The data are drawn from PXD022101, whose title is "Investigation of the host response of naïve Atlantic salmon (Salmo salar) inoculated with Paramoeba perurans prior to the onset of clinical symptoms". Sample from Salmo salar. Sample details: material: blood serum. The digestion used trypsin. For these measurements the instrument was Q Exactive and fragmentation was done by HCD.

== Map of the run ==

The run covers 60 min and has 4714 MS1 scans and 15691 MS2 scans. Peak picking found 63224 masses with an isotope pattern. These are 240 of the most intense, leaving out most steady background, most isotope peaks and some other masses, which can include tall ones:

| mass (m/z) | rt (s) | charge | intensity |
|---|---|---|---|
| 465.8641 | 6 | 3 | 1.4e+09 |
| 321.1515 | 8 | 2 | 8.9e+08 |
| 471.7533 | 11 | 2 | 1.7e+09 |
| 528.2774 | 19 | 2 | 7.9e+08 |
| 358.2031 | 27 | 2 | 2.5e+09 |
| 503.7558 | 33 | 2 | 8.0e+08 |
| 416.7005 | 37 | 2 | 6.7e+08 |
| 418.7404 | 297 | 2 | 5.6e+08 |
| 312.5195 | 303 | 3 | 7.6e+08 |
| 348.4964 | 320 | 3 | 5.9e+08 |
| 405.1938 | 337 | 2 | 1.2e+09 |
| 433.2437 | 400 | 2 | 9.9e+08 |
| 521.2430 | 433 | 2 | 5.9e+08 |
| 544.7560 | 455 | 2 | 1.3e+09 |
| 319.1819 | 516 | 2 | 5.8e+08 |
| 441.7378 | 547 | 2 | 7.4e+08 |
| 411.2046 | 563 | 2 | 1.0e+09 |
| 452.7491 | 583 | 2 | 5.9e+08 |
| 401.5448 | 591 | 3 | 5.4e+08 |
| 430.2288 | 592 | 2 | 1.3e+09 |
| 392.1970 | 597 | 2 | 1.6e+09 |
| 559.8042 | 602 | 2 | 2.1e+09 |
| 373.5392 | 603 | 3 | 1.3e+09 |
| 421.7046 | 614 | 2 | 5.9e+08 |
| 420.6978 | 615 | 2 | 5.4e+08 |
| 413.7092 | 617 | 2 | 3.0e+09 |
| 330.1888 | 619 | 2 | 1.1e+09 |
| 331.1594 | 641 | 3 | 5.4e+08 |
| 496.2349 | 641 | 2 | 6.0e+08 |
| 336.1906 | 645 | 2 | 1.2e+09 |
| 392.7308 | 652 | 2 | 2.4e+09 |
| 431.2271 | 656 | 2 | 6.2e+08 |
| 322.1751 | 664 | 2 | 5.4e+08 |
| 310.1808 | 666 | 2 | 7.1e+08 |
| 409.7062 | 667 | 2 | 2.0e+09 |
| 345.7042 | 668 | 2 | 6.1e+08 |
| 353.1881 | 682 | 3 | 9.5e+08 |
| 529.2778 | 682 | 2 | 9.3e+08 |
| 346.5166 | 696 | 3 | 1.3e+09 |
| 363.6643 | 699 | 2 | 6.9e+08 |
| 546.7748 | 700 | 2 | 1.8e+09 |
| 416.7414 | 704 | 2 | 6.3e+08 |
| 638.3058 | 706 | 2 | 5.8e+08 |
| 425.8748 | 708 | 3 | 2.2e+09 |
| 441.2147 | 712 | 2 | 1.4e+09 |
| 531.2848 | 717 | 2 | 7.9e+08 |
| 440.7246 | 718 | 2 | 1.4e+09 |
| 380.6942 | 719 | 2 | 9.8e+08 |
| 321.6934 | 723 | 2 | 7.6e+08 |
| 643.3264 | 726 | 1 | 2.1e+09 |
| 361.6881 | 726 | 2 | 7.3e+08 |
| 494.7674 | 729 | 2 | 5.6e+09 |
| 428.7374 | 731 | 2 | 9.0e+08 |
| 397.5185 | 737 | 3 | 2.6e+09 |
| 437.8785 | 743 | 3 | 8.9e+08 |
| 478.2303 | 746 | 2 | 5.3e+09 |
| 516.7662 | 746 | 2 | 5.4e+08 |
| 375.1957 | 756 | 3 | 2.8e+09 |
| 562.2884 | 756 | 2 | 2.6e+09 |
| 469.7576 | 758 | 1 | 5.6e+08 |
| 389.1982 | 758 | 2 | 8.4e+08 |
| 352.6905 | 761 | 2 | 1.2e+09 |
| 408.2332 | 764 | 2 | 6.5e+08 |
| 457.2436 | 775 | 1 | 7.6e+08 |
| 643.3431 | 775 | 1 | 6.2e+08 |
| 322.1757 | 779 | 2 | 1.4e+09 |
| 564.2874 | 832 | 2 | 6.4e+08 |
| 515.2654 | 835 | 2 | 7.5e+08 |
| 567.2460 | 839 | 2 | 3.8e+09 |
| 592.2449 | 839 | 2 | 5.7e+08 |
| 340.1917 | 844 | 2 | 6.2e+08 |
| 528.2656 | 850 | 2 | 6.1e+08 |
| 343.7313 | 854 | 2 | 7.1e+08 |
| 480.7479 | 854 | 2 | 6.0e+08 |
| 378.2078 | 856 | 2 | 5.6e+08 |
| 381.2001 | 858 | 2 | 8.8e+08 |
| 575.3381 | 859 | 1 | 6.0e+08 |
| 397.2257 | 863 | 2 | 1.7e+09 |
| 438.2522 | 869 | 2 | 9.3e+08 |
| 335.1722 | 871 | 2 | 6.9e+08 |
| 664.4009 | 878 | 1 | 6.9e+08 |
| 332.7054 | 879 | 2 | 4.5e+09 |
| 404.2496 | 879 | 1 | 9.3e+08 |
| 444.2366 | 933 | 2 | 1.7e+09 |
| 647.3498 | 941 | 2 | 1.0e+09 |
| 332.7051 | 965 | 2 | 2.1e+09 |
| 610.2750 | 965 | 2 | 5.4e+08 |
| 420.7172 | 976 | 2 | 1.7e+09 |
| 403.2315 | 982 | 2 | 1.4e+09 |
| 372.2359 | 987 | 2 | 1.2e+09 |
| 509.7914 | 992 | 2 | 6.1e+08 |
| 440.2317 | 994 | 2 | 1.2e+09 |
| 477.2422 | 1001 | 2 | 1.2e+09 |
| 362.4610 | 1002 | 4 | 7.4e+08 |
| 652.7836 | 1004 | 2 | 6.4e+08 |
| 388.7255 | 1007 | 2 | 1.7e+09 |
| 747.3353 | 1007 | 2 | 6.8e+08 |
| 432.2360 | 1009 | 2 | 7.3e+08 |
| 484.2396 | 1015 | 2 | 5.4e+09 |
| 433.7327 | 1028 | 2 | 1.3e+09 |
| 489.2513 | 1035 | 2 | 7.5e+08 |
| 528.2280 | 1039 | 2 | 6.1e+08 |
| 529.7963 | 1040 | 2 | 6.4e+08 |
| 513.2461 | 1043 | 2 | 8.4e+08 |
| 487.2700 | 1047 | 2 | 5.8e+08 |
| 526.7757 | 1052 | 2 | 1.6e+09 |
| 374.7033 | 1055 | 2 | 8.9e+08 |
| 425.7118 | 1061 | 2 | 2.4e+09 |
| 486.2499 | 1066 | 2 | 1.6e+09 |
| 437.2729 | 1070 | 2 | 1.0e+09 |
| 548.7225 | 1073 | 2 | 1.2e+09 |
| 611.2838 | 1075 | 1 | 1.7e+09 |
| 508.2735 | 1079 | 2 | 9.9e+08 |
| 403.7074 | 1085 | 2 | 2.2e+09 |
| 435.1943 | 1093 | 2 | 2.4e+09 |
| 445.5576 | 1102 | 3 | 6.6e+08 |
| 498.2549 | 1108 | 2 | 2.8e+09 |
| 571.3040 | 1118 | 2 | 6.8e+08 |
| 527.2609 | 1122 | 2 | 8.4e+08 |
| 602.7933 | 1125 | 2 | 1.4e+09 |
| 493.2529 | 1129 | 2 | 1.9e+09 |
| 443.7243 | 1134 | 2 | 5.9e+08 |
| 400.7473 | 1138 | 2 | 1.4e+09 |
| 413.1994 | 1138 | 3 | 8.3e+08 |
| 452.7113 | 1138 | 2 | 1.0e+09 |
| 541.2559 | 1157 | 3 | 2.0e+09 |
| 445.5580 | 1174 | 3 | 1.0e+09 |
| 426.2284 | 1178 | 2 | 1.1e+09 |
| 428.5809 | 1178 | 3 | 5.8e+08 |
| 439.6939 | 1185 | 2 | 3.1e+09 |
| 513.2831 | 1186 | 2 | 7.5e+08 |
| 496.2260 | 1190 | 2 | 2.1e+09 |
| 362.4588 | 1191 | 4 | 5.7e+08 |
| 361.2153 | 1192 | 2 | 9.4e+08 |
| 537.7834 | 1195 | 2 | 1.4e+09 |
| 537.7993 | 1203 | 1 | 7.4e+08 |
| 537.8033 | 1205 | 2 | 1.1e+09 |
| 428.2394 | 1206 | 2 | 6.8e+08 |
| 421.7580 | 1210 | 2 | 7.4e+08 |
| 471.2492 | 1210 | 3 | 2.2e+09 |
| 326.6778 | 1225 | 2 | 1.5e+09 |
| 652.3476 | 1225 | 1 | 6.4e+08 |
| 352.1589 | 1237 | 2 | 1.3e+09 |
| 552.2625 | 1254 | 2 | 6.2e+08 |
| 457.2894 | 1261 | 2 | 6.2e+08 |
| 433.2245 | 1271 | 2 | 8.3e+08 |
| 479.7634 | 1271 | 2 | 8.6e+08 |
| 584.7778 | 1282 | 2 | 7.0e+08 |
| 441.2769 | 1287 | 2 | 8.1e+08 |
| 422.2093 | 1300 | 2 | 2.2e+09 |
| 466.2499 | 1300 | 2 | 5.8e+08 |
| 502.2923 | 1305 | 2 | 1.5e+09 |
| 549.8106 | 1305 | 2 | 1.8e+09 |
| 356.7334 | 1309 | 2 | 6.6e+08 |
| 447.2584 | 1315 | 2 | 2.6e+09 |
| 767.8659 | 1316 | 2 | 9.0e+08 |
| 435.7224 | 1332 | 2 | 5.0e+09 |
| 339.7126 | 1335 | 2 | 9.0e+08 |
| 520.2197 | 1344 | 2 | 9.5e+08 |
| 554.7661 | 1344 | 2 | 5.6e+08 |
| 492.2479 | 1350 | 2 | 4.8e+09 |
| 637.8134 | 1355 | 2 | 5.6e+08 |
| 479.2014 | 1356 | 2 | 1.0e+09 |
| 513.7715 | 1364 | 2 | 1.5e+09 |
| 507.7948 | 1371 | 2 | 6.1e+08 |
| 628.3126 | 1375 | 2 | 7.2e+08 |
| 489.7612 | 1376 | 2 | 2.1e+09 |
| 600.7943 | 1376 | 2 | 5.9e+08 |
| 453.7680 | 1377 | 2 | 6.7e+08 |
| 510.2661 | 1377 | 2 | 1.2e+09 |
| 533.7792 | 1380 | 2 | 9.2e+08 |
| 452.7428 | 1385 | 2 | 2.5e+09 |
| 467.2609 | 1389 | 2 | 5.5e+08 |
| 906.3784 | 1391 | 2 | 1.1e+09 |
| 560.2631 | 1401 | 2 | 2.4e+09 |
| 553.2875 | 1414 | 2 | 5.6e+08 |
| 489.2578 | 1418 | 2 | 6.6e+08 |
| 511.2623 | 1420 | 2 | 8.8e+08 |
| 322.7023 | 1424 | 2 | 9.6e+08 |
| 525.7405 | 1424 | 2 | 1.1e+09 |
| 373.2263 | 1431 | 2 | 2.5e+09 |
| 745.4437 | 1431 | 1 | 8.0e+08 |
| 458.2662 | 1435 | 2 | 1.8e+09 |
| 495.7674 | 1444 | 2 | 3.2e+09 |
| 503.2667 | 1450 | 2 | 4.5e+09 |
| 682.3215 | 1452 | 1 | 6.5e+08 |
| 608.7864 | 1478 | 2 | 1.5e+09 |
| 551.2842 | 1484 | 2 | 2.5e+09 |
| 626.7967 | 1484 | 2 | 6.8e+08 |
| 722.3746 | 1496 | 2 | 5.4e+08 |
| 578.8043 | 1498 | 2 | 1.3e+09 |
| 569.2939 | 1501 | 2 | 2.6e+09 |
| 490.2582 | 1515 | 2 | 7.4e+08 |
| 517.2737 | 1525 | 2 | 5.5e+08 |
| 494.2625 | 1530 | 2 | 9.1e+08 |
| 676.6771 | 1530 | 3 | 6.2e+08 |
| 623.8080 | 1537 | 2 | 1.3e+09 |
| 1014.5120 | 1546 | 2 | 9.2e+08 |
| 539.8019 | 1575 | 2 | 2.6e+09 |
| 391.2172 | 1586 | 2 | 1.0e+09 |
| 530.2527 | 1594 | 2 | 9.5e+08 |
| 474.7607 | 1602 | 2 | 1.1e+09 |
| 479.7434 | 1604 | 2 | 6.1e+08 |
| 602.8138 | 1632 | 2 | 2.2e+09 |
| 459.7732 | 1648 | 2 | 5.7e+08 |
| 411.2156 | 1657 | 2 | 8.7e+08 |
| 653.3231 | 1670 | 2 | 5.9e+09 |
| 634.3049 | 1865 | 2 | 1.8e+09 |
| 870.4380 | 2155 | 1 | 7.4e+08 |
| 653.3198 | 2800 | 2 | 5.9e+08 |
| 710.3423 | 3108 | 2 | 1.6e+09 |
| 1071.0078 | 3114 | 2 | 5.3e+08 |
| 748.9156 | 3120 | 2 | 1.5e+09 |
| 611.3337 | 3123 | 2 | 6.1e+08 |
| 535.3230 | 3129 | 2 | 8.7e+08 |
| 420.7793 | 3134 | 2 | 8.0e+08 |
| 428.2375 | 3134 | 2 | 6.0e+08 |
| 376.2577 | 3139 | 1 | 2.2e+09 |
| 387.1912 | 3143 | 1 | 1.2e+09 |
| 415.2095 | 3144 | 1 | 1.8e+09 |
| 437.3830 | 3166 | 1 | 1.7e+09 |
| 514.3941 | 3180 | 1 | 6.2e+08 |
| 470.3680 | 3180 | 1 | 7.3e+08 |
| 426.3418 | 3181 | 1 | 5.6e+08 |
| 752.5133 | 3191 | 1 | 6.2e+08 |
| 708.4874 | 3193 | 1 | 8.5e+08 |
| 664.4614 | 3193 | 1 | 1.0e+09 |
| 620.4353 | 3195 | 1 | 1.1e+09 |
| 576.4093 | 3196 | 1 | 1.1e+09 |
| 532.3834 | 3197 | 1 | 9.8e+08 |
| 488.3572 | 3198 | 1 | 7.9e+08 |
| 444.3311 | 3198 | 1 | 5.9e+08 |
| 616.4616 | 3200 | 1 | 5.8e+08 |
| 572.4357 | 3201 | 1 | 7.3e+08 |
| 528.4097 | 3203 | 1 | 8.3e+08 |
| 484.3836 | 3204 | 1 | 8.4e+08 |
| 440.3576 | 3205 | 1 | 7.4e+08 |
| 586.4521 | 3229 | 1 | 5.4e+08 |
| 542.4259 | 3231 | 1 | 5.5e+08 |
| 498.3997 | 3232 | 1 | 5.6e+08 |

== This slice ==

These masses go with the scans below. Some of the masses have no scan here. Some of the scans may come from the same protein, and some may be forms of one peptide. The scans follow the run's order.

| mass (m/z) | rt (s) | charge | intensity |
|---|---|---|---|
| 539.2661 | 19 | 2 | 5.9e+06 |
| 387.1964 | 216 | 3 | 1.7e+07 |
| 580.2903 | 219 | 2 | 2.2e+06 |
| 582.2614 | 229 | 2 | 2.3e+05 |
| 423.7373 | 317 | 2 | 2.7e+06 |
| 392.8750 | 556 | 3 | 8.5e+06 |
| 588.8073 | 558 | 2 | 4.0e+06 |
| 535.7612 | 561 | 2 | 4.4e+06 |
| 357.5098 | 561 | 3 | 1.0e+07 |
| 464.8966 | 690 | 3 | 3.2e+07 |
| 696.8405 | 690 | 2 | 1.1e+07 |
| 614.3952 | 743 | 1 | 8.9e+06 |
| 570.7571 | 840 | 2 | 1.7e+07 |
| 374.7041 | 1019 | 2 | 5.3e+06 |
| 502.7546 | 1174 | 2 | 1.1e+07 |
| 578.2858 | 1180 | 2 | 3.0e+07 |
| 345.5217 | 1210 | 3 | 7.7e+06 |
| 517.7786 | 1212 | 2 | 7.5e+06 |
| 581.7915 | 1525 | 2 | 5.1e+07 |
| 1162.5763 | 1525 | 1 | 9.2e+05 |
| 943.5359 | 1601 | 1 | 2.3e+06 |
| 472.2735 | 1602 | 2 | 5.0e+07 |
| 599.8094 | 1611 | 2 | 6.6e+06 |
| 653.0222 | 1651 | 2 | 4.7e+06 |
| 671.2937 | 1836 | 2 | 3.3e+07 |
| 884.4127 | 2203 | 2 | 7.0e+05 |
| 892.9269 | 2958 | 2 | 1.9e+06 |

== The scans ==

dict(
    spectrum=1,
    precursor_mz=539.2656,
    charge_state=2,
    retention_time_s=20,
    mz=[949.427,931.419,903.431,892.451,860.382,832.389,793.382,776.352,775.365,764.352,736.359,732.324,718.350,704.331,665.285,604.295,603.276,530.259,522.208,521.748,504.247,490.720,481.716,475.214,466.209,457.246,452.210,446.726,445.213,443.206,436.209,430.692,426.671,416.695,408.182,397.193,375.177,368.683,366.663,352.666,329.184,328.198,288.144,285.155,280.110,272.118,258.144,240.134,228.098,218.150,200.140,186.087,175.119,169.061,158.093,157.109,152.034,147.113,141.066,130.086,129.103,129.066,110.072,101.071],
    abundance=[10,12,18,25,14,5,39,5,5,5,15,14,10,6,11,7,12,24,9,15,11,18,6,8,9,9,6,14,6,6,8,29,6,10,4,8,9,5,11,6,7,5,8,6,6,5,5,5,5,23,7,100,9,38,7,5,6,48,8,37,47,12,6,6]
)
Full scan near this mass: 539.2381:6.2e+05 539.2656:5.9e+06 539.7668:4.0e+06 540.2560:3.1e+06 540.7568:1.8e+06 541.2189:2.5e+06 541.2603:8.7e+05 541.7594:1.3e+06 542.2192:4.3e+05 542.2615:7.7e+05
Top candidate: unassigned

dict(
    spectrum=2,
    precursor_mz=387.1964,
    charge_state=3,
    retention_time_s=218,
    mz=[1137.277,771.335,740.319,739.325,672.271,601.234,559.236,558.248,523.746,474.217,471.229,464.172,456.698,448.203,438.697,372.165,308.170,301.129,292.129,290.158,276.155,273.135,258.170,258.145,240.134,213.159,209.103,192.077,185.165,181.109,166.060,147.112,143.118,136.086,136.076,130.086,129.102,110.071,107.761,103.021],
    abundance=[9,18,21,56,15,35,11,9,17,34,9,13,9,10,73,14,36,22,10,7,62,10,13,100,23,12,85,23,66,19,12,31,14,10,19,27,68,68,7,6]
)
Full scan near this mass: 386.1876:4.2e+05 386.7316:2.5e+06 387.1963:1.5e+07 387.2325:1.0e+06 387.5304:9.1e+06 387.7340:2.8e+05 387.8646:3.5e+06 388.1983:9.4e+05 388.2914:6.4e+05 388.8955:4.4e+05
Top candidate: IVAHYQGDEK
Confidence: very strong
Not ruled out: none close
Source protein: Complement C4 (LOC106573398, A0ABM3EVL7)
Annotated peaks:
mz,ion
110.07,imm H
129.10,y1-18
130.09,y1-17
136.08,imm Y
147.11,y1
181.11,internal AH-28
185.17,a2
209.10,internal AH
213.16,b2
258.15,y2-18
273.14,internal HY-28
276.16,y2
292.13,internal YQ
301.13,internal HY
308.17,internal VAH
372.17,internal AHY
438.70,y7(2+)
448.20,y4
474.22,y8(2+)
523.75,y9(2+)
558.25,y5-18
559.24,y5-17
739.33,y6

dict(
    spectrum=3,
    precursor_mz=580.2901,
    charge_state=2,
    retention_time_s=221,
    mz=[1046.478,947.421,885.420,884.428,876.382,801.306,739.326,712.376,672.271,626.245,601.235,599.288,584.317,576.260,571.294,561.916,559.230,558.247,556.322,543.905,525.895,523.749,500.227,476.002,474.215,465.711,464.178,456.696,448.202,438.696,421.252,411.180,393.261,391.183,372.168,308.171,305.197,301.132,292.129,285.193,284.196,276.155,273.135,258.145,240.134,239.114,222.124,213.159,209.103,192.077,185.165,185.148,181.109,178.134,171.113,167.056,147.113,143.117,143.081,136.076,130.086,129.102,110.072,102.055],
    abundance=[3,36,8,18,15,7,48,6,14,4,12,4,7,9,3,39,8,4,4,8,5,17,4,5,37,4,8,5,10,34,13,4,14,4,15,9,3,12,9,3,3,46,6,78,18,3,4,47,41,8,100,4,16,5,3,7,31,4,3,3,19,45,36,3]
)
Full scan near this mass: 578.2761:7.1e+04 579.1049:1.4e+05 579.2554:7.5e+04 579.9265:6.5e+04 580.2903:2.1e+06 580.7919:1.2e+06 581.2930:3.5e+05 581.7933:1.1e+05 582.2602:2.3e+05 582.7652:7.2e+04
The same neutral mass as scan 2, in a different charge state and at about the same time. The peaks in common include scan 2's b2, y1, y2, y4, y6, y7(2+), y8(2+) and y9(2+).
Top candidate: IVAHYQGDEK
Confidence: very strong
Not ruled out: none close
Source protein: Complement C4 (LOC106573398, A0ABM3EVL7)
Annotated peaks:
mz,ion
102.06,imm E
110.07,imm H
129.10,y1-18
130.09,y1-17
136.08,imm Y
143.12,internal VA-28
147.11,y1
171.11,internal VA
181.11,internal AH-28
185.17,a2
209.10,internal AH
213.16,b2
258.15,y2-18
276.16,y2
284.20,b3
292.13,internal YQ
308.17,internal VAH
372.17,internal AHY
391.18,y3
393.26,a4
421.25,b4
438.70,y7(2+)
448.20,y4
464.18,internal YQGD
474.22,y8(2+)
500.23,internal AHYQ
523.75,y9(2+)
556.32,a5
558.25,y5-18
559.23,y5-17
576.26,y5
584.32,b5
712.38,b6
739.33,y6
876.38,y7
884.43,b8
947.42,y8

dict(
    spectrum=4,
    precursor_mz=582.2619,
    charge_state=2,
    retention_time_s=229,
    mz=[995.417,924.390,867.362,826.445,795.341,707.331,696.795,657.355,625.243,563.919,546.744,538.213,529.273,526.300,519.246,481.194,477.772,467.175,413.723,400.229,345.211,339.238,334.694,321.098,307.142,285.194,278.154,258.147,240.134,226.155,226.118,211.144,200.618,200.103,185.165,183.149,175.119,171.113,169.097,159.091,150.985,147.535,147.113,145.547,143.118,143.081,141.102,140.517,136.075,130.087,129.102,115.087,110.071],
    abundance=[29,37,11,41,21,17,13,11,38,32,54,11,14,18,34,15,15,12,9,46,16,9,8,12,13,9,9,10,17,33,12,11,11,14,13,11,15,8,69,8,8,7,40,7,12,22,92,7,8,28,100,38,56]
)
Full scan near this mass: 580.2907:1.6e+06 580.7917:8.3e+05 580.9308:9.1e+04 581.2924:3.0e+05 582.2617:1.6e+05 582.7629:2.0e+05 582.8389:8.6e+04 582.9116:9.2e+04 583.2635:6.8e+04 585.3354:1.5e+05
Top candidate: APAGC[Carbamidomethyl]AEQTMK
Confidence: very strong
Not ruled out: none close
Source protein: Complement C4 (LOC106573398, A0ABM3EVL7)
Annotated peaks:
mz,ion
129.10,y1-18
130.09,y1-17
141.10,a2
147.11,y1
169.10,b2
226.12,internal PAG
240.13,b3
278.15,y2
546.74,y10(2+)
707.33,y6
867.36,y7
924.39,y8
995.42,y9

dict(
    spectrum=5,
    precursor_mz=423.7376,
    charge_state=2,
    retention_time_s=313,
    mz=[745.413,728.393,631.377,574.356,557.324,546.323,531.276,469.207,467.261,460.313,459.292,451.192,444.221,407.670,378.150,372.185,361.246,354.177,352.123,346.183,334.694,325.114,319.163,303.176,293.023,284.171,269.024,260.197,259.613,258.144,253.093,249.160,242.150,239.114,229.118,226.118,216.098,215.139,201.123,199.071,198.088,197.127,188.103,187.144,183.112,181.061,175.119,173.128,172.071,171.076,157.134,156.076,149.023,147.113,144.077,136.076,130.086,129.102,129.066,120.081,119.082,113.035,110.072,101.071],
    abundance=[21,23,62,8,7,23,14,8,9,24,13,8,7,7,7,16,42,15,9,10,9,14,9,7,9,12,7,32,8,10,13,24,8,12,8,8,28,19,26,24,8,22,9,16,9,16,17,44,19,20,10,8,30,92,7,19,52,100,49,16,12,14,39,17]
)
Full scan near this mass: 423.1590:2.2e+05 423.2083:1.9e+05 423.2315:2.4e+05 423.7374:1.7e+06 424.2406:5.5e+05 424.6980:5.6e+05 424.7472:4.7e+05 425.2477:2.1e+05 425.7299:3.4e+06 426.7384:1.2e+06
Top candidate: TNGNVTLK
Confidence: very strong
Not ruled out: none close
Source protein: Complement C1q-like protein 2 isoform X1 (LOC106599027, A0A1S3QZW3)
Annotated peaks:
mz,ion
129.10,y1-18
130.09,y1-17
147.11,y1
188.10,a2
198.09,b2-18
199.07,b2-17
216.10,b2
260.20,y2
361.25,y3
460.31,y4
469.21,b5-17
557.32,y5-17
574.36,y5
631.38,y6
728.39,y7-17
745.41,y7

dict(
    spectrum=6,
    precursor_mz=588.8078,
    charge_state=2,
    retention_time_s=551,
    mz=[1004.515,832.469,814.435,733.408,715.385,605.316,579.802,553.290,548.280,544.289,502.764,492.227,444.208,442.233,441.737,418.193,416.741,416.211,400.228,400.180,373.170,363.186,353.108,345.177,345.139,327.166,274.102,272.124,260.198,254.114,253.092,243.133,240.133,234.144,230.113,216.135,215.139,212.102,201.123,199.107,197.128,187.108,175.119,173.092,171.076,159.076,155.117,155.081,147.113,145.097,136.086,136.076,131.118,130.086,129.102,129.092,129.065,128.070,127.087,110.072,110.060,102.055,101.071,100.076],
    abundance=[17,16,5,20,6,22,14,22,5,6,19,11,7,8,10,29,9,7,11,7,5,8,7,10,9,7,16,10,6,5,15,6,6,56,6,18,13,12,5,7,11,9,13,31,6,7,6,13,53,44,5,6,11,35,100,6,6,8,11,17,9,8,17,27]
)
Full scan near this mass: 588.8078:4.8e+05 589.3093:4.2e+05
Top candidate: ATGDVKLEESK
Confidence: very strong
Not ruled out: none close
Source protein: Complement C4 (LOC106573398, A0ABM3EVL7)
Annotated peaks:
mz,ion
102.06,imm E
129.10,y1-18
130.09,y1-17
145.10,a2
147.11,y1
155.08,b2-18
159.08,internal TG
173.09,b2
212.10,b3-18
215.14,internal LE-28
216.14,y2-18
230.11,b3
234.14,y2
243.13,internal LE
272.12,internal GDV
274.10,internal TGD
345.14,b4
345.18,y3-18
363.19,y3
373.17,internal TGDV
416.21,a5
416.74,y7(2+)
444.21,b5
492.23,y4
502.76,y9(2+)
544.29,y10-18(2+)
553.29,y10(2+)
579.80,parent-18(2+)
605.32,y5
733.41,y6
814.44,b8
832.47,y7
1004.52,y9

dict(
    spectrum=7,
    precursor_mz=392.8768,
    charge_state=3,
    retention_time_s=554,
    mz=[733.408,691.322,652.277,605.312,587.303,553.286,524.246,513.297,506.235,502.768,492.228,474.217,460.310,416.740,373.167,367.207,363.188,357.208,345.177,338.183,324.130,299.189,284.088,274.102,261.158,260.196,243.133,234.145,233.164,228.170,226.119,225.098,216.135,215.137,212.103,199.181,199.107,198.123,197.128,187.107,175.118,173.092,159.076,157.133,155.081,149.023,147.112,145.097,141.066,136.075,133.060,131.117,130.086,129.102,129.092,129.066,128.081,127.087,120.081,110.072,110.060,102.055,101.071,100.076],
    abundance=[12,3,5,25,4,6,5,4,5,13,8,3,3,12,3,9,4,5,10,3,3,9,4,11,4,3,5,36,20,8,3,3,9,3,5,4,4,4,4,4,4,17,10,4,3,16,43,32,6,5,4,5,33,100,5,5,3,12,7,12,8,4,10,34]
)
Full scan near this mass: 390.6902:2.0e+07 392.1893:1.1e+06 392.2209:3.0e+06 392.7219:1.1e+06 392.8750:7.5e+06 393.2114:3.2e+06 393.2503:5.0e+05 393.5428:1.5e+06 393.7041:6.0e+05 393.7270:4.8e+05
Same neutral mass as scan 6, at another charge and at about the same time. Recurring here: that scan's y2, y3, y4, y5, y6, y7(2+), y9(2+) and y10(2+).
Top candidate: ATGDVKLEESK
Confidence: strong
Not ruled out: none close
Source protein: Complement C4 (LOC106573398, A0ABM3EVL7)
Annotated peaks:
mz,ion
102.06,imm E
129.10,y1-18
130.09,y1-17
141.07,internal TG-18
145.10,a2
147.11,y1
155.08,b2-18
159.08,internal TG
173.09,b2
212.10,b3-18
215.14,internal LE-28
216.14,y2-18
228.17,internal VK
234.15,y2
243.13,internal LE
274.10,internal TGD
345.18,y3-18
363.19,y3
367.21,y6(2+)
416.74,y7(2+)
474.22,y4-18
492.23,y4
502.77,y9(2+)
553.29,y10(2+)
587.30,y5-18
605.31,y5
733.41,y6

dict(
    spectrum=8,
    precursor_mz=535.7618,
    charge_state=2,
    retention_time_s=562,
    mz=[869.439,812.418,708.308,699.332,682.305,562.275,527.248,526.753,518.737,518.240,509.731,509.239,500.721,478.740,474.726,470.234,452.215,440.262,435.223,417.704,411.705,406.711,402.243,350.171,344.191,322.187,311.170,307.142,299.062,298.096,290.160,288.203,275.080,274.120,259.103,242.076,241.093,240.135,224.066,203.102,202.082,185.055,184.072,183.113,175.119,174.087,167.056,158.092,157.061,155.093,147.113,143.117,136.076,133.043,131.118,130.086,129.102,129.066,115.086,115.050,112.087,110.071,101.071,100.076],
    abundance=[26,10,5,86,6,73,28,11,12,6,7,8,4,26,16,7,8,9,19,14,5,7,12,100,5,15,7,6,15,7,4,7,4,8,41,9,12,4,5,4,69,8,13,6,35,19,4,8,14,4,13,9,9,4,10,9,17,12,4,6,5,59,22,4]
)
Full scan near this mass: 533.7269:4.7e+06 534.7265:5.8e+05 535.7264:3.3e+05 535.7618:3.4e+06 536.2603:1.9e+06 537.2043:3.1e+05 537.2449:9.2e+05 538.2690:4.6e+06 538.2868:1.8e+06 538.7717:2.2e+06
Top candidate: NSGIHC[Carbamidomethyl]NLR
Confidence: very strong
Not ruled out: none close
Source protein: Complement C1q-like protein 2 isoform X1 (LOC106599027, A0A1S3QZW3)
Annotated peaks:
mz,ion
110.07,imm H
112.09,imm R-17
133.04,imm C(cam)
158.09,y1-17
174.09,a2
175.12,y1
184.07,b2-18
185.06,b2-17
202.08,b2
241.09,b3-18
242.08,b3-17
259.10,b3
275.08,internal C[Carbamidomethyl]N
288.20,y2
298.10,internal HC[Carbamidomethyl]
350.17,y5(2+)
402.24,y3
406.71,y6(2+)
435.22,y7(2+)
478.74,y8(2+)
526.75,parent-18(2+)
527.25,parent-17(2+)
562.28,y4
682.31,y5-17
699.33,y5
812.42,y6
869.44,y7

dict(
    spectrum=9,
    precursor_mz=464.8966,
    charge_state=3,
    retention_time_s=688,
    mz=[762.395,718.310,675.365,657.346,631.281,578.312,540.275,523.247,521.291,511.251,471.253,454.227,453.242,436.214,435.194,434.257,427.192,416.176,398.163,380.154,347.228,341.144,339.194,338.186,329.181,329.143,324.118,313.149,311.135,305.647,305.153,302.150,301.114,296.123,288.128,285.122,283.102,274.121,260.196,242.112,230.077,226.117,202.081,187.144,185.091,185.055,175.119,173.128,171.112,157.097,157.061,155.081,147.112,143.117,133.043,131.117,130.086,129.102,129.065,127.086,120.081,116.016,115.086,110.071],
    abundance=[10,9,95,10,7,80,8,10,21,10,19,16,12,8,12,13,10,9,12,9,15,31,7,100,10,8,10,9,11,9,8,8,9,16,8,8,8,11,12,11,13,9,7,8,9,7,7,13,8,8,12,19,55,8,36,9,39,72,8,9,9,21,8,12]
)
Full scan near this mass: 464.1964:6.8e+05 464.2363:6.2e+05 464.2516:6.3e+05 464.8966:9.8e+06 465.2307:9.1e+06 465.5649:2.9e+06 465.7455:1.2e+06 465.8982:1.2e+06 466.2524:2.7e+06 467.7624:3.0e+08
Top candidate: NDKLC[Carbamidomethyl]SPGSSSIK
Confidence: very strong
Not ruled out: none close
Source protein: Complement C4 (LOC106573398, A0ABM3EVL7)
Annotated peaks:
mz,ion
127.09,internal PG-28
129.10,y1-18
130.09,y1-17
133.04,imm C(cam)
147.11,y1
155.08,internal PG
157.10,internal SP-28
185.09,internal SP
202.08,a2
230.08,b2
242.11,internal SPG
260.20,y2
274.12,internal LC[Carbamidomethyl]
329.14,internal SPGS
329.18,y7-18(2+)
338.19,y7(2+)
341.14,b3-17
347.23,y3
416.18,internal PGSSS
434.26,y4
453.24,b4-18
454.23,b4-17
471.25,b4
521.29,y5
578.31,y6
631.28,b5
675.37,y7
718.31,b6
762.40,y8

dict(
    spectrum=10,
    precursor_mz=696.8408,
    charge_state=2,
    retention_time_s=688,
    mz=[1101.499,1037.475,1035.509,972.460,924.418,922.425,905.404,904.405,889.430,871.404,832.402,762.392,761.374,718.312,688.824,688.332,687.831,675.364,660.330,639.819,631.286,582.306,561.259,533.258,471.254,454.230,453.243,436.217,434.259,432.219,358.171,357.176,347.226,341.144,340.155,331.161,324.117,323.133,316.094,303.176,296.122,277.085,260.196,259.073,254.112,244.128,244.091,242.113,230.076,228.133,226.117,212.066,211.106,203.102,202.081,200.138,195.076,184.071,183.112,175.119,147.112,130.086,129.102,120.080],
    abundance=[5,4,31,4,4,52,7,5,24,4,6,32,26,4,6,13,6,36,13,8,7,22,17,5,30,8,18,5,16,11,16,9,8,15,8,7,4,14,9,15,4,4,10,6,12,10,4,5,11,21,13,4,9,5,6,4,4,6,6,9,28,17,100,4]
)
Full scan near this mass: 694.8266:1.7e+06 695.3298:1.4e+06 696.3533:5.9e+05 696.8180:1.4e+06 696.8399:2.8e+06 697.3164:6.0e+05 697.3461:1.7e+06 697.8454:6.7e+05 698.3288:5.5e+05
The same neutral mass as scan 9, at another charge and at about the same time. Recurring here: that scan's b5, b6, y1, y2, y3, y4, y7 and y8.
Top candidate: NDKLC[Carbamidomethyl]SPGSSSIK
Confidence: very strong
Not ruled out: none close
Source protein: Complement C4 (LOC106573398, A0ABM3EVL7)
Annotated peaks:
mz,ion
129.10,y1-18
130.09,y1-17
147.11,y1
202.08,a2
212.07,b2-18
230.08,b2
242.11,internal SPG
244.13,internal DK
260.20,y2
341.14,b3-17
347.23,y3
358.17,b3
434.26,y4
453.24,b4-18
454.23,b4-17
471.25,b4
582.31,y11(2+)
631.29,b5
639.82,y12(2+)
675.36,y7
687.83,parent-18(2+)
688.33,parent-17(2+)
718.31,b6
762.39,y8
905.40,y9-17
922.43,y9
1035.51,y10

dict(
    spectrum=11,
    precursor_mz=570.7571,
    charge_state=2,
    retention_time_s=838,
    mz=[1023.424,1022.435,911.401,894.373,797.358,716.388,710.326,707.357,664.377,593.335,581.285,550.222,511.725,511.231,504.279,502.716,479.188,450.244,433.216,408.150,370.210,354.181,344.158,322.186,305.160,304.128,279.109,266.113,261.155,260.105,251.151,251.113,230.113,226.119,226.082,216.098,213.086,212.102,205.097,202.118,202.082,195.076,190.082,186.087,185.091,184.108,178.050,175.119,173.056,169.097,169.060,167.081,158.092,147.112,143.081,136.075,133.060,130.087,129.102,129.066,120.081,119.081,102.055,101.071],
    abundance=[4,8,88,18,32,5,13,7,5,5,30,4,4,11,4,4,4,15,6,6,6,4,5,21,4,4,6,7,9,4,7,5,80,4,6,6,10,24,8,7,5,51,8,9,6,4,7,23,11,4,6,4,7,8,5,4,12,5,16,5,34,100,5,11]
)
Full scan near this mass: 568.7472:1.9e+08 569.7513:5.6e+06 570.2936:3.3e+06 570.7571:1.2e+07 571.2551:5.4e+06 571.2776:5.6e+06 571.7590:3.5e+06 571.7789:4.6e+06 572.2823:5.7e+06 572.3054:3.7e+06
Top candidate: TQNSEMQFR
Confidence: very strong
Not ruled out: none close
Source protein: Complement C1q-like protein 2 isoform X1 (LOC106599027, A0A1S3QZW3)
Annotated peaks:
mz,ion
101.07,imm Q
102.06,imm E
120.08,imm F
158.09,y1-17
175.12,y1
202.08,internal NS
202.12,a2
212.10,b2-18
213.09,b2-17
230.11,b2
260.11,internal MQ
305.16,y2-17
322.19,y2
344.16,b3
433.22,y3-17
450.24,y3
511.23,y8-18(2+)
511.73,y8-17(2+)
581.29,y4
710.33,y5
797.36,y6
894.37,y7-17
911.40,y7
1022.44,y8-17

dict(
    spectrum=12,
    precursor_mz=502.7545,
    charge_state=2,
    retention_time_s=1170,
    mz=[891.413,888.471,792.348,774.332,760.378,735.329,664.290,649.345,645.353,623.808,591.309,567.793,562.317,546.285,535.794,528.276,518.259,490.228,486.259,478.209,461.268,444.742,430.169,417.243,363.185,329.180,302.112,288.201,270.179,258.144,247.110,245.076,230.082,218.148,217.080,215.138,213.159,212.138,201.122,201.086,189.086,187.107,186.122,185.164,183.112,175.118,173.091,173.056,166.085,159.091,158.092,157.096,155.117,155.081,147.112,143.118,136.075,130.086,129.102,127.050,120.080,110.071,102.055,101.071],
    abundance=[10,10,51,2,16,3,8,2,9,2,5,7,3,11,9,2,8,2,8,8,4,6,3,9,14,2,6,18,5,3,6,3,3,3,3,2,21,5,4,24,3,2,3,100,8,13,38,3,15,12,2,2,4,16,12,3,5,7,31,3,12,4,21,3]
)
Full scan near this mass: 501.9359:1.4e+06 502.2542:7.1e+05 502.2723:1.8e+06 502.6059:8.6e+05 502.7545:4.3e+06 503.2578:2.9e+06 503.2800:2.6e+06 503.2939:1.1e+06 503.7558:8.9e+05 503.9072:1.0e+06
Top candidate: IVGAWDSEK
Confidence: very strong
Not ruled out: none close
Source protein: Lysozyme g (lysG, A6PZ97)
Annotated peaks:
mz,ion
102.06,imm E
129.10,y1-18
130.09,y1-17
147.11,y1
159.09,imm W
185.16,a2
213.16,b2
258.14,y2-18
270.18,b3
363.19,y3
430.17,internal GAWD
478.21,y4
664.29,y5
735.33,y6
774.33,y7-18
792.35,y7
891.41,y8

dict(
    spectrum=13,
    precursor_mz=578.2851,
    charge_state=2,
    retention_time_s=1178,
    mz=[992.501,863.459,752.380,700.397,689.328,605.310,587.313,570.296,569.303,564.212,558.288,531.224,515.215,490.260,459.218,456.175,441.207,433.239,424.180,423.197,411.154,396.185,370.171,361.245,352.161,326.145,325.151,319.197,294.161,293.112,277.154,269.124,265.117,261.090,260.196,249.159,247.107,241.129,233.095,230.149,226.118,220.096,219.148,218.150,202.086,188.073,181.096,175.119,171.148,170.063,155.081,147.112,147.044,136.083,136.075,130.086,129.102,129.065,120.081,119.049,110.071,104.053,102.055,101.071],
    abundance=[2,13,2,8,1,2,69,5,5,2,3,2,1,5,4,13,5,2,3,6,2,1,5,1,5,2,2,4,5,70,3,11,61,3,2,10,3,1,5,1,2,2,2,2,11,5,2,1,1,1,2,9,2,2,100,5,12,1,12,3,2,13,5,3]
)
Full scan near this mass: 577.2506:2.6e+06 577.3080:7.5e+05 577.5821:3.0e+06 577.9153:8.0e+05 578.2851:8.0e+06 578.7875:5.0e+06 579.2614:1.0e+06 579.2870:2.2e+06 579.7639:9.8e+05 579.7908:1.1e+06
Top candidate: YEYLPGNTAK
Confidence: very strong
Not ruled out: none close
Source protein: Complement C4 (LOC106573398, A0ABM3EVL7)
Annotated peaks:
mz,ion
102.06,imm E
129.10,y1-18
130.09,y1-17
136.08,imm Y
147.11,y1
155.08,internal PG
218.15,y2
249.16,internal YL-28
265.12,a2
269.12,internal PGN
277.15,internal YL
293.11,b2
294.16,y6(2+)
319.20,y3
370.17,internal PGNT
433.24,y4
441.21,internal PGNTA
456.18,b3
490.26,y5
569.30,y6-18
587.31,y6
700.40,y7
863.46,y8
992.50,y9

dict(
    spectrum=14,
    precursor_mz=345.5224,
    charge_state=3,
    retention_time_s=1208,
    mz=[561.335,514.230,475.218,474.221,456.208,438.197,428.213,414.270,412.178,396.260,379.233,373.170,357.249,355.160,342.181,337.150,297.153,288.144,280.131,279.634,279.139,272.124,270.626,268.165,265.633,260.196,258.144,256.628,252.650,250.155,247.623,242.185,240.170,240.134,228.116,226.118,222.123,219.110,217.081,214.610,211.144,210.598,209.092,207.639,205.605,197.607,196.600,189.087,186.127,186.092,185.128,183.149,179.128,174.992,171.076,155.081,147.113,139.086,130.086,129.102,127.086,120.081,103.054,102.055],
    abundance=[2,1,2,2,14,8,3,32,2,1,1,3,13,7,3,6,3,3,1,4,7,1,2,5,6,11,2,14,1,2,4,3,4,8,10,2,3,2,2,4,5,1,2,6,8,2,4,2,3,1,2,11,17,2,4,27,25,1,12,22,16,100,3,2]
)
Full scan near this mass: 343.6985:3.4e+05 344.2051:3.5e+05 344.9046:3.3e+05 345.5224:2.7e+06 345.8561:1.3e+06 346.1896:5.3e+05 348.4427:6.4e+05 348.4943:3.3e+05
Top candidate: EKDTFGPLK
Confidence: very strong
Not ruled out: none close
Source protein: Complement C4 (LOC106573398, A0ABM3EVL7)
Annotated peaks:
mz,ion
102.06,a1
120.08,imm F
127.09,internal GP-28
129.10,y1-18
130.09,y1-17
147.11,y1
155.08,internal GP
179.13,y3(2+)
183.15,internal PL-28
189.09,internal DT-28
207.64,y4(2+)
211.14,internal PL
217.08,internal DT
240.13,b2-18
242.19,y2-18
258.14,b2
260.20,y2
268.17,internal GPL
355.16,b3-18
357.25,y3
373.17,b3
396.26,y4-18
414.27,y4
456.21,b4-18
474.22,b4
561.34,y5

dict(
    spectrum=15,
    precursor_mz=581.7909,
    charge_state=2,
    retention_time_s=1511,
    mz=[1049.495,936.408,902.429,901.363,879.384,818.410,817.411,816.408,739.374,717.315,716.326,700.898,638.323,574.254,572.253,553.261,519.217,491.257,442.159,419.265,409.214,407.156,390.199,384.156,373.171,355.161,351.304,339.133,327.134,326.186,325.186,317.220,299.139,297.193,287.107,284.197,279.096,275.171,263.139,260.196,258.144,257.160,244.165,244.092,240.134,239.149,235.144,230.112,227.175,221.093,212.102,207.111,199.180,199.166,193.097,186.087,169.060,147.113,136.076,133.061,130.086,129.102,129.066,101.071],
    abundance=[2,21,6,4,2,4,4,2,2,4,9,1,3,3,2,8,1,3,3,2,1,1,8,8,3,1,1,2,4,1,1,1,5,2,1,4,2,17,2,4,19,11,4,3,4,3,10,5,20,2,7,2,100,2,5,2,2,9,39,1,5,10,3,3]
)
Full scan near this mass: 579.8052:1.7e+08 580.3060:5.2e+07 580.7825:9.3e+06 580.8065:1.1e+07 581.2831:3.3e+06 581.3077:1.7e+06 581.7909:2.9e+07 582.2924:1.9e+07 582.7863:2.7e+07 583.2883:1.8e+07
Top candidate: LIGYYYDQK
Confidence: very strong
Not ruled out: none close
Source protein: Complement C4 (LOC106573398, A0ABM3EVL7)
Annotated peaks:
mz,ion
101.07,imm Q
129.10,y1-18
130.09,y1-17
136.08,imm Y
147.11,y1
193.10,internal GY-28
199.18,a2
221.09,internal GY
227.18,b2
244.09,internal DQ
257.16,y2-18
258.14,y2-17
275.17,y2
279.10,internal YD
284.20,b3
299.14,internal YY-28
327.13,internal YY
373.17,y3-17
384.16,internal GYY
390.20,y3
407.16,internal YDQ
442.16,internal YYD
553.26,y4
716.33,y5
879.38,y6
936.41,y7
1049.50,y8

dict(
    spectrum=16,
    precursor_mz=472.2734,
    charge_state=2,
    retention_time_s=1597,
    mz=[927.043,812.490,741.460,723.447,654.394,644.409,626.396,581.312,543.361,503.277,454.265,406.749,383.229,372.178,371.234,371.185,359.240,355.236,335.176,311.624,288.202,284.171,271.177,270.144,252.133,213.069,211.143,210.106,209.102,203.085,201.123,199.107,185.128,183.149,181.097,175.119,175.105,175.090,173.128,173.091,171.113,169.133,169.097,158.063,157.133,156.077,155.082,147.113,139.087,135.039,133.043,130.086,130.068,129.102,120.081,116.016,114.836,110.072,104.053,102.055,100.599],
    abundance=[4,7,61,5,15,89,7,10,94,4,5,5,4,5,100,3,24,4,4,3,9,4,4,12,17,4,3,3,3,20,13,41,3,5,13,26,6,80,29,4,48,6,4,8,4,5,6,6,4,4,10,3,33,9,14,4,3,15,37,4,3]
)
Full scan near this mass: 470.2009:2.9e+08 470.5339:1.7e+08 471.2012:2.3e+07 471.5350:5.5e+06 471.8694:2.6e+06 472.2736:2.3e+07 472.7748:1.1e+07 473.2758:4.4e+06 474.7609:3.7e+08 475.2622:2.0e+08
Top candidate: MAPTALALR
Confidence: very strong
Not ruled out: none close
Source protein: Complement C4 (LOC106573398, A0ABM3EVL7)
Annotated peaks:
mz,ion
104.05,imm M
155.08,internal TA-18
157.13,internal AL-28
169.10,internal AP
171.11,internal PT-28
173.09,internal TA
175.09,a2
175.12,y1
181.10,internal PT-18
185.13,internal AL
199.11,internal PT
203.09,b2
252.13,internal APT-18
270.14,internal APT
271.18,y2-17
288.20,y2
359.24,y3
371.23,y7(2+)
383.23,internal PTAL
406.75,y8(2+)
454.27,internal PTALA
543.36,y5
626.40,y6-18
644.41,y6
723.45,y7-18
741.46,y7
812.49,y8

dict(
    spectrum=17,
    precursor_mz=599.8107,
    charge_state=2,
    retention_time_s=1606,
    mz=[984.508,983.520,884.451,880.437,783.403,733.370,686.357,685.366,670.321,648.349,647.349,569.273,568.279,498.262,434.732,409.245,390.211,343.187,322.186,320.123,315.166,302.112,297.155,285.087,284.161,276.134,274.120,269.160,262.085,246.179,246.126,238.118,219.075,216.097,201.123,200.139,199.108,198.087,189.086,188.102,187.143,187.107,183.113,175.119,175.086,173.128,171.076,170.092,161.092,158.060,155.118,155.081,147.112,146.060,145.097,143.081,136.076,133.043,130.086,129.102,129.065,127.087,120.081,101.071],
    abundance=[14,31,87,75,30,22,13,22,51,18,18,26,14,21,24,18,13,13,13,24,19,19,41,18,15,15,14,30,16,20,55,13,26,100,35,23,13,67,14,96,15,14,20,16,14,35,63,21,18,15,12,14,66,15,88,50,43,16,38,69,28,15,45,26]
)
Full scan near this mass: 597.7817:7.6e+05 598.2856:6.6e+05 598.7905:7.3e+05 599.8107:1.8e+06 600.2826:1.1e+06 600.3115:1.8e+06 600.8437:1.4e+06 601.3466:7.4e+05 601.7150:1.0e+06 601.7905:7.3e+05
Top candidate: QSVLPPDMSPK
Confidence: weak
Not ruled out: none close
Source protein: Sickle tail protein homolog isoform X1 (kiaa1217, A0A1S3NCC4), if the peptide is right
Annotated peaks:
mz,ion
101.07,a1
129.10,y1-18
130.09,y1-17
147.11,y1
188.10,a2
198.09,b2-18
216.10,b2
297.16,b3-18
315.17,b3
884.45,y8
983.52,y9

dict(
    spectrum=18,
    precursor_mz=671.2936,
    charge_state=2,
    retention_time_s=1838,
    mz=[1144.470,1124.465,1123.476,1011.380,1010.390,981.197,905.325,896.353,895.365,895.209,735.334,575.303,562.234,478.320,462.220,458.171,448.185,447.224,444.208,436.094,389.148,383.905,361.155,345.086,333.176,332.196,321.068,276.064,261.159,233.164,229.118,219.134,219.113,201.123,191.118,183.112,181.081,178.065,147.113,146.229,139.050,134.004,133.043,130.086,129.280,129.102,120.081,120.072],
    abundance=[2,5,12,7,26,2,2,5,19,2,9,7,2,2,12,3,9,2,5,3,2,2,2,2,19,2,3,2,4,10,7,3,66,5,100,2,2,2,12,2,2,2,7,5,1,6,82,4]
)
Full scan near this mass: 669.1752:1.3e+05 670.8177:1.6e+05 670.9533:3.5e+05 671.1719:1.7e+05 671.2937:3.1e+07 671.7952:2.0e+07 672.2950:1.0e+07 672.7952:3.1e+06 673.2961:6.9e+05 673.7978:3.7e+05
Top candidate: AFLDC[Carbamidomethyl]C[Carbamidomethyl]IEGEK
Confidence: very strong
Not ruled out: none close
Source protein: Complement C4 (LOC106573398, A0ABM3EVL7)
Annotated peaks:
mz,ion
120.08,imm F
129.10,y1-18
130.09,y1-17
133.04,imm C(cam)
147.11,y1
191.12,a2
201.12,internal LD-28
219.11,b2
229.12,internal LD
233.16,internal FL-28
261.16,internal FL
276.06,internal DC[Carbamidomethyl]
321.07,internal C[Carbamidomethyl]C[Carbamidomethyl]
332.20,b3
333.18,y3
389.15,internal LDC[Carbamidomethyl]
436.09,internal DC[Carbamidomethyl]C[Carbamidomethyl]
444.21,y4-18
447.22,b4
448.19,y7(2+)
462.22,y4
575.30,y5
735.33,y6
895.37,y7
1010.39,y8
1123.48,y9

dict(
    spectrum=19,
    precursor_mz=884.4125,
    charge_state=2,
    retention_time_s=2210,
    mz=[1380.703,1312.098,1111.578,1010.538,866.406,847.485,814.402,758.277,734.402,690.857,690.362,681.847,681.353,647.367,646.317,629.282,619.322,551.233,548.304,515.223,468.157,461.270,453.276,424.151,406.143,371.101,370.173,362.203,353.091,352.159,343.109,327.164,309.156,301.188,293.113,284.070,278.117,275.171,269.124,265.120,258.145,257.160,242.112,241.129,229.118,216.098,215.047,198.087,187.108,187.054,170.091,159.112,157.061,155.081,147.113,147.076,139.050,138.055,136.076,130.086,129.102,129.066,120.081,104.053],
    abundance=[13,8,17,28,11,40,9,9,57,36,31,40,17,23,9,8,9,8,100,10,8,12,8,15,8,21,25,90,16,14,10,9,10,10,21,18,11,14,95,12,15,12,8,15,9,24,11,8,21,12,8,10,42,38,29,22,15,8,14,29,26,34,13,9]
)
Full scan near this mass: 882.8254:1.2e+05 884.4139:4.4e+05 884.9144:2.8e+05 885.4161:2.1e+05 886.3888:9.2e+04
Top candidate: C[Pyro-carbamidomethyl]ASSPGNTYLSVSVSQK
Confidence: moderate
Not ruled out: none close
Source protein: Complement C4 (LOC106573398, A0ABM3EVL7), if the peptide is right
Annotated peaks:
mz,ion
129.10,y1-18
130.09,y1-17
136.08,imm Y
147.11,y1
155.08,internal PG
159.11,internal SV-28
187.05,a2
187.11,internal SV
198.09,internal NT-18
215.05,b2
216.10,internal NT
242.11,internal SPG
257.16,y2-18
258.15,y2-17
265.12,internal TY
269.12,internal PGN
275.17,y2
284.07,b3-18
362.20,y3
370.17,internal PGNT
371.10,b4-18
461.27,y4
468.16,b5-18
548.30,y5
646.32,internal PGNTYL
647.37,y6
681.35,y13-18(2+)
681.85,y13-17(2+)
690.36,y13(2+)
734.40,y7
758.28,b8
847.49,y8
1010.54,y9
1111.58,y10

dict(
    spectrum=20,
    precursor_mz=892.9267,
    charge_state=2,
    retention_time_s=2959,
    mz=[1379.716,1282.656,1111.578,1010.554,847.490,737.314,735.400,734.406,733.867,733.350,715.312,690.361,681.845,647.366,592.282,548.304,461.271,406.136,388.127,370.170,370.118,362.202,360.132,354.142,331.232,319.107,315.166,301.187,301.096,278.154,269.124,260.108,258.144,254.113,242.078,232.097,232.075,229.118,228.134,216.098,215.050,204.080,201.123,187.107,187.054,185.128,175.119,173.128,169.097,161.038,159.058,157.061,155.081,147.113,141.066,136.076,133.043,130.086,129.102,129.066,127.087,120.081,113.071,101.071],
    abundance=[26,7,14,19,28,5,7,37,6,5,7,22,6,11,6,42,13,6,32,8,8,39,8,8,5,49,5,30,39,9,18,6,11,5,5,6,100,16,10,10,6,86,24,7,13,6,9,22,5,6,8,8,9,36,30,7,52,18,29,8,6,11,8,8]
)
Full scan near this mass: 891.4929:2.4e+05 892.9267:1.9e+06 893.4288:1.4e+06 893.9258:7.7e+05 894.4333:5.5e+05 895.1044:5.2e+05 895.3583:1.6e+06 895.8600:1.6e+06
Top candidate: C[Carbamidomethyl]ASSPGNTYLSVSVSQK
Confidence: very strong
Not ruled out: none close
Source protein: Complement C4 (LOC106573398, A0ABM3EVL7)
Annotated peaks:
mz,ion
101.07,imm Q
127.09,internal PG-28
129.10,y1-18
130.09,y1-17
133.04,a1
136.08,imm Y
147.11,y1
155.08,internal PG
169.10,internal SV-18
173.13,internal LS-28
187.11,internal SV
201.12,internal LS
204.08,a2
216.10,internal NT
232.08,b2
258.14,y2-17
269.12,internal PGN
301.10,b3-18
315.17,internal VSQ
319.11,b3
362.20,y3
370.17,internal PGNT
388.13,b4-18
406.14,b4
461.27,y4
548.30,y5
647.37,y6
681.85,y13-17(2+)
690.36,y13(2+)
733.87,y14(2+)
734.41,y7
847.49,y8
1010.55,y9
1282.66,y12
1379.72,y13

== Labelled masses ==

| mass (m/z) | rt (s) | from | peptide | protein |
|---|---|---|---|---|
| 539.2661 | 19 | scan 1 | unknown | - |
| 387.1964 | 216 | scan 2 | IVAHYQGDEK | Complement C4 (A0ABM3EVL7) |
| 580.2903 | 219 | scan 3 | IVAHYQGDEK | Complement C4 (A0ABM3EVL7) |
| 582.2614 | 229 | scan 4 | APAGC[Carbamidomethyl]AEQTMK | Complement C4 (A0ABM3EVL7) |
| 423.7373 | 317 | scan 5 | TNGNVTLK | Complement C1q-like protein 2 isoform X1 (A0A1S3QZW3) |
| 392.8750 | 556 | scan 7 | ATGDVKLEESK | Complement C4 (A0ABM3EVL7) |
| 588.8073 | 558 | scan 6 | ATGDVKLEESK | Complement C4 (A0ABM3EVL7) |
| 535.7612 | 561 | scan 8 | NSGIHC[Carbamidomethyl]NLR | Complement C1q-like protein 2 isoform X1 (A0A1S3QZW3) |
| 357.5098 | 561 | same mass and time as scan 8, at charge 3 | NSGIHC[Carbamidomethyl]NLR | Complement C1q-like protein 2 isoform X1 (A0A1S3QZW3) |
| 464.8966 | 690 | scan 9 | NDKLC[Carbamidomethyl]SPGSSSIK | Complement C4 (A0ABM3EVL7) |
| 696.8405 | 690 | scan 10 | NDKLC[Carbamidomethyl]SPGSSSIK | Complement C4 (A0ABM3EVL7) |
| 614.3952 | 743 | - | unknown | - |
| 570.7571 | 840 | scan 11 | TQNSEMQFR | Complement C1q-like protein 2 isoform X1 (A0A1S3QZW3) |
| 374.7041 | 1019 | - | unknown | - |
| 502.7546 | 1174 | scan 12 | IVGAWDSEK | lysG |
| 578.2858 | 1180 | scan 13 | YEYLPGNTAK | Complement C4 (A0ABM3EVL7) |
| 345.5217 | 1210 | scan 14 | EKDTFGPLK | Complement C4 (A0ABM3EVL7) |
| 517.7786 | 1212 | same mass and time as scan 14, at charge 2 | EKDTFGPLK | Complement C4 (A0ABM3EVL7) |
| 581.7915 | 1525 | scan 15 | LIGYYYDQK | Complement C4 (A0ABM3EVL7) |
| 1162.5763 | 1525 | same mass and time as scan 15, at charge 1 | LIGYYYDQK | Complement C4 (A0ABM3EVL7) |
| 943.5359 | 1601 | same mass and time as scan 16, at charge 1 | MAPTALALR | Complement C4 (A0ABM3EVL7) |
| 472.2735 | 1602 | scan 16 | MAPTALALR | Complement C4 (A0ABM3EVL7) |
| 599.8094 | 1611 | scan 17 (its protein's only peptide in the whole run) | QSVLPPDMSPK (only a guess) | Sickle tail protein homolog isoform X1 (A0A1S3NCC4), if the peptide is right (rests on one peptide) |
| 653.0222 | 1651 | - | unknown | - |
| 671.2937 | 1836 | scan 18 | AFLDC[Carbamidomethyl]C[Carbamidomethyl]IEGEK | Complement C4 (A0ABM3EVL7) |
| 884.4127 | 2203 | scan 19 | C[Pyro-carbamidomethyl]ASSPGNTYLSVSVSQK (uncertain) | Complement C4 (A0ABM3EVL7), if the peptide is right |
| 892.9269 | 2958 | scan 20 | C[Carbamidomethyl]ASSPGNTYLSVSVSQK | Complement C4 (A0ABM3EVL7) |

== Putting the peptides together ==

- Scans 2, 3, 4, 6, 7, 9, 10, 13, 14, 15, 16, 18 and 20: 10 peptides of Complement C4 (LOC106573398, A0ABM3EVL7). These scans cover residues 202-211, 448-464, 526-534, 560-569, 715-725, 857-869, 995-1005, 1007-1015, 1579-1587 and 1633-1643 of its 1724 residues. Scan 19 may belong here too.
- Scans 5, 8 and 11: 3 peptides of Complement C1q-like protein 2 isoform X1 (LOC106599027, A0A1S3QZW3). These scans cover residues 92-100 and 184-200 of its 255 residues.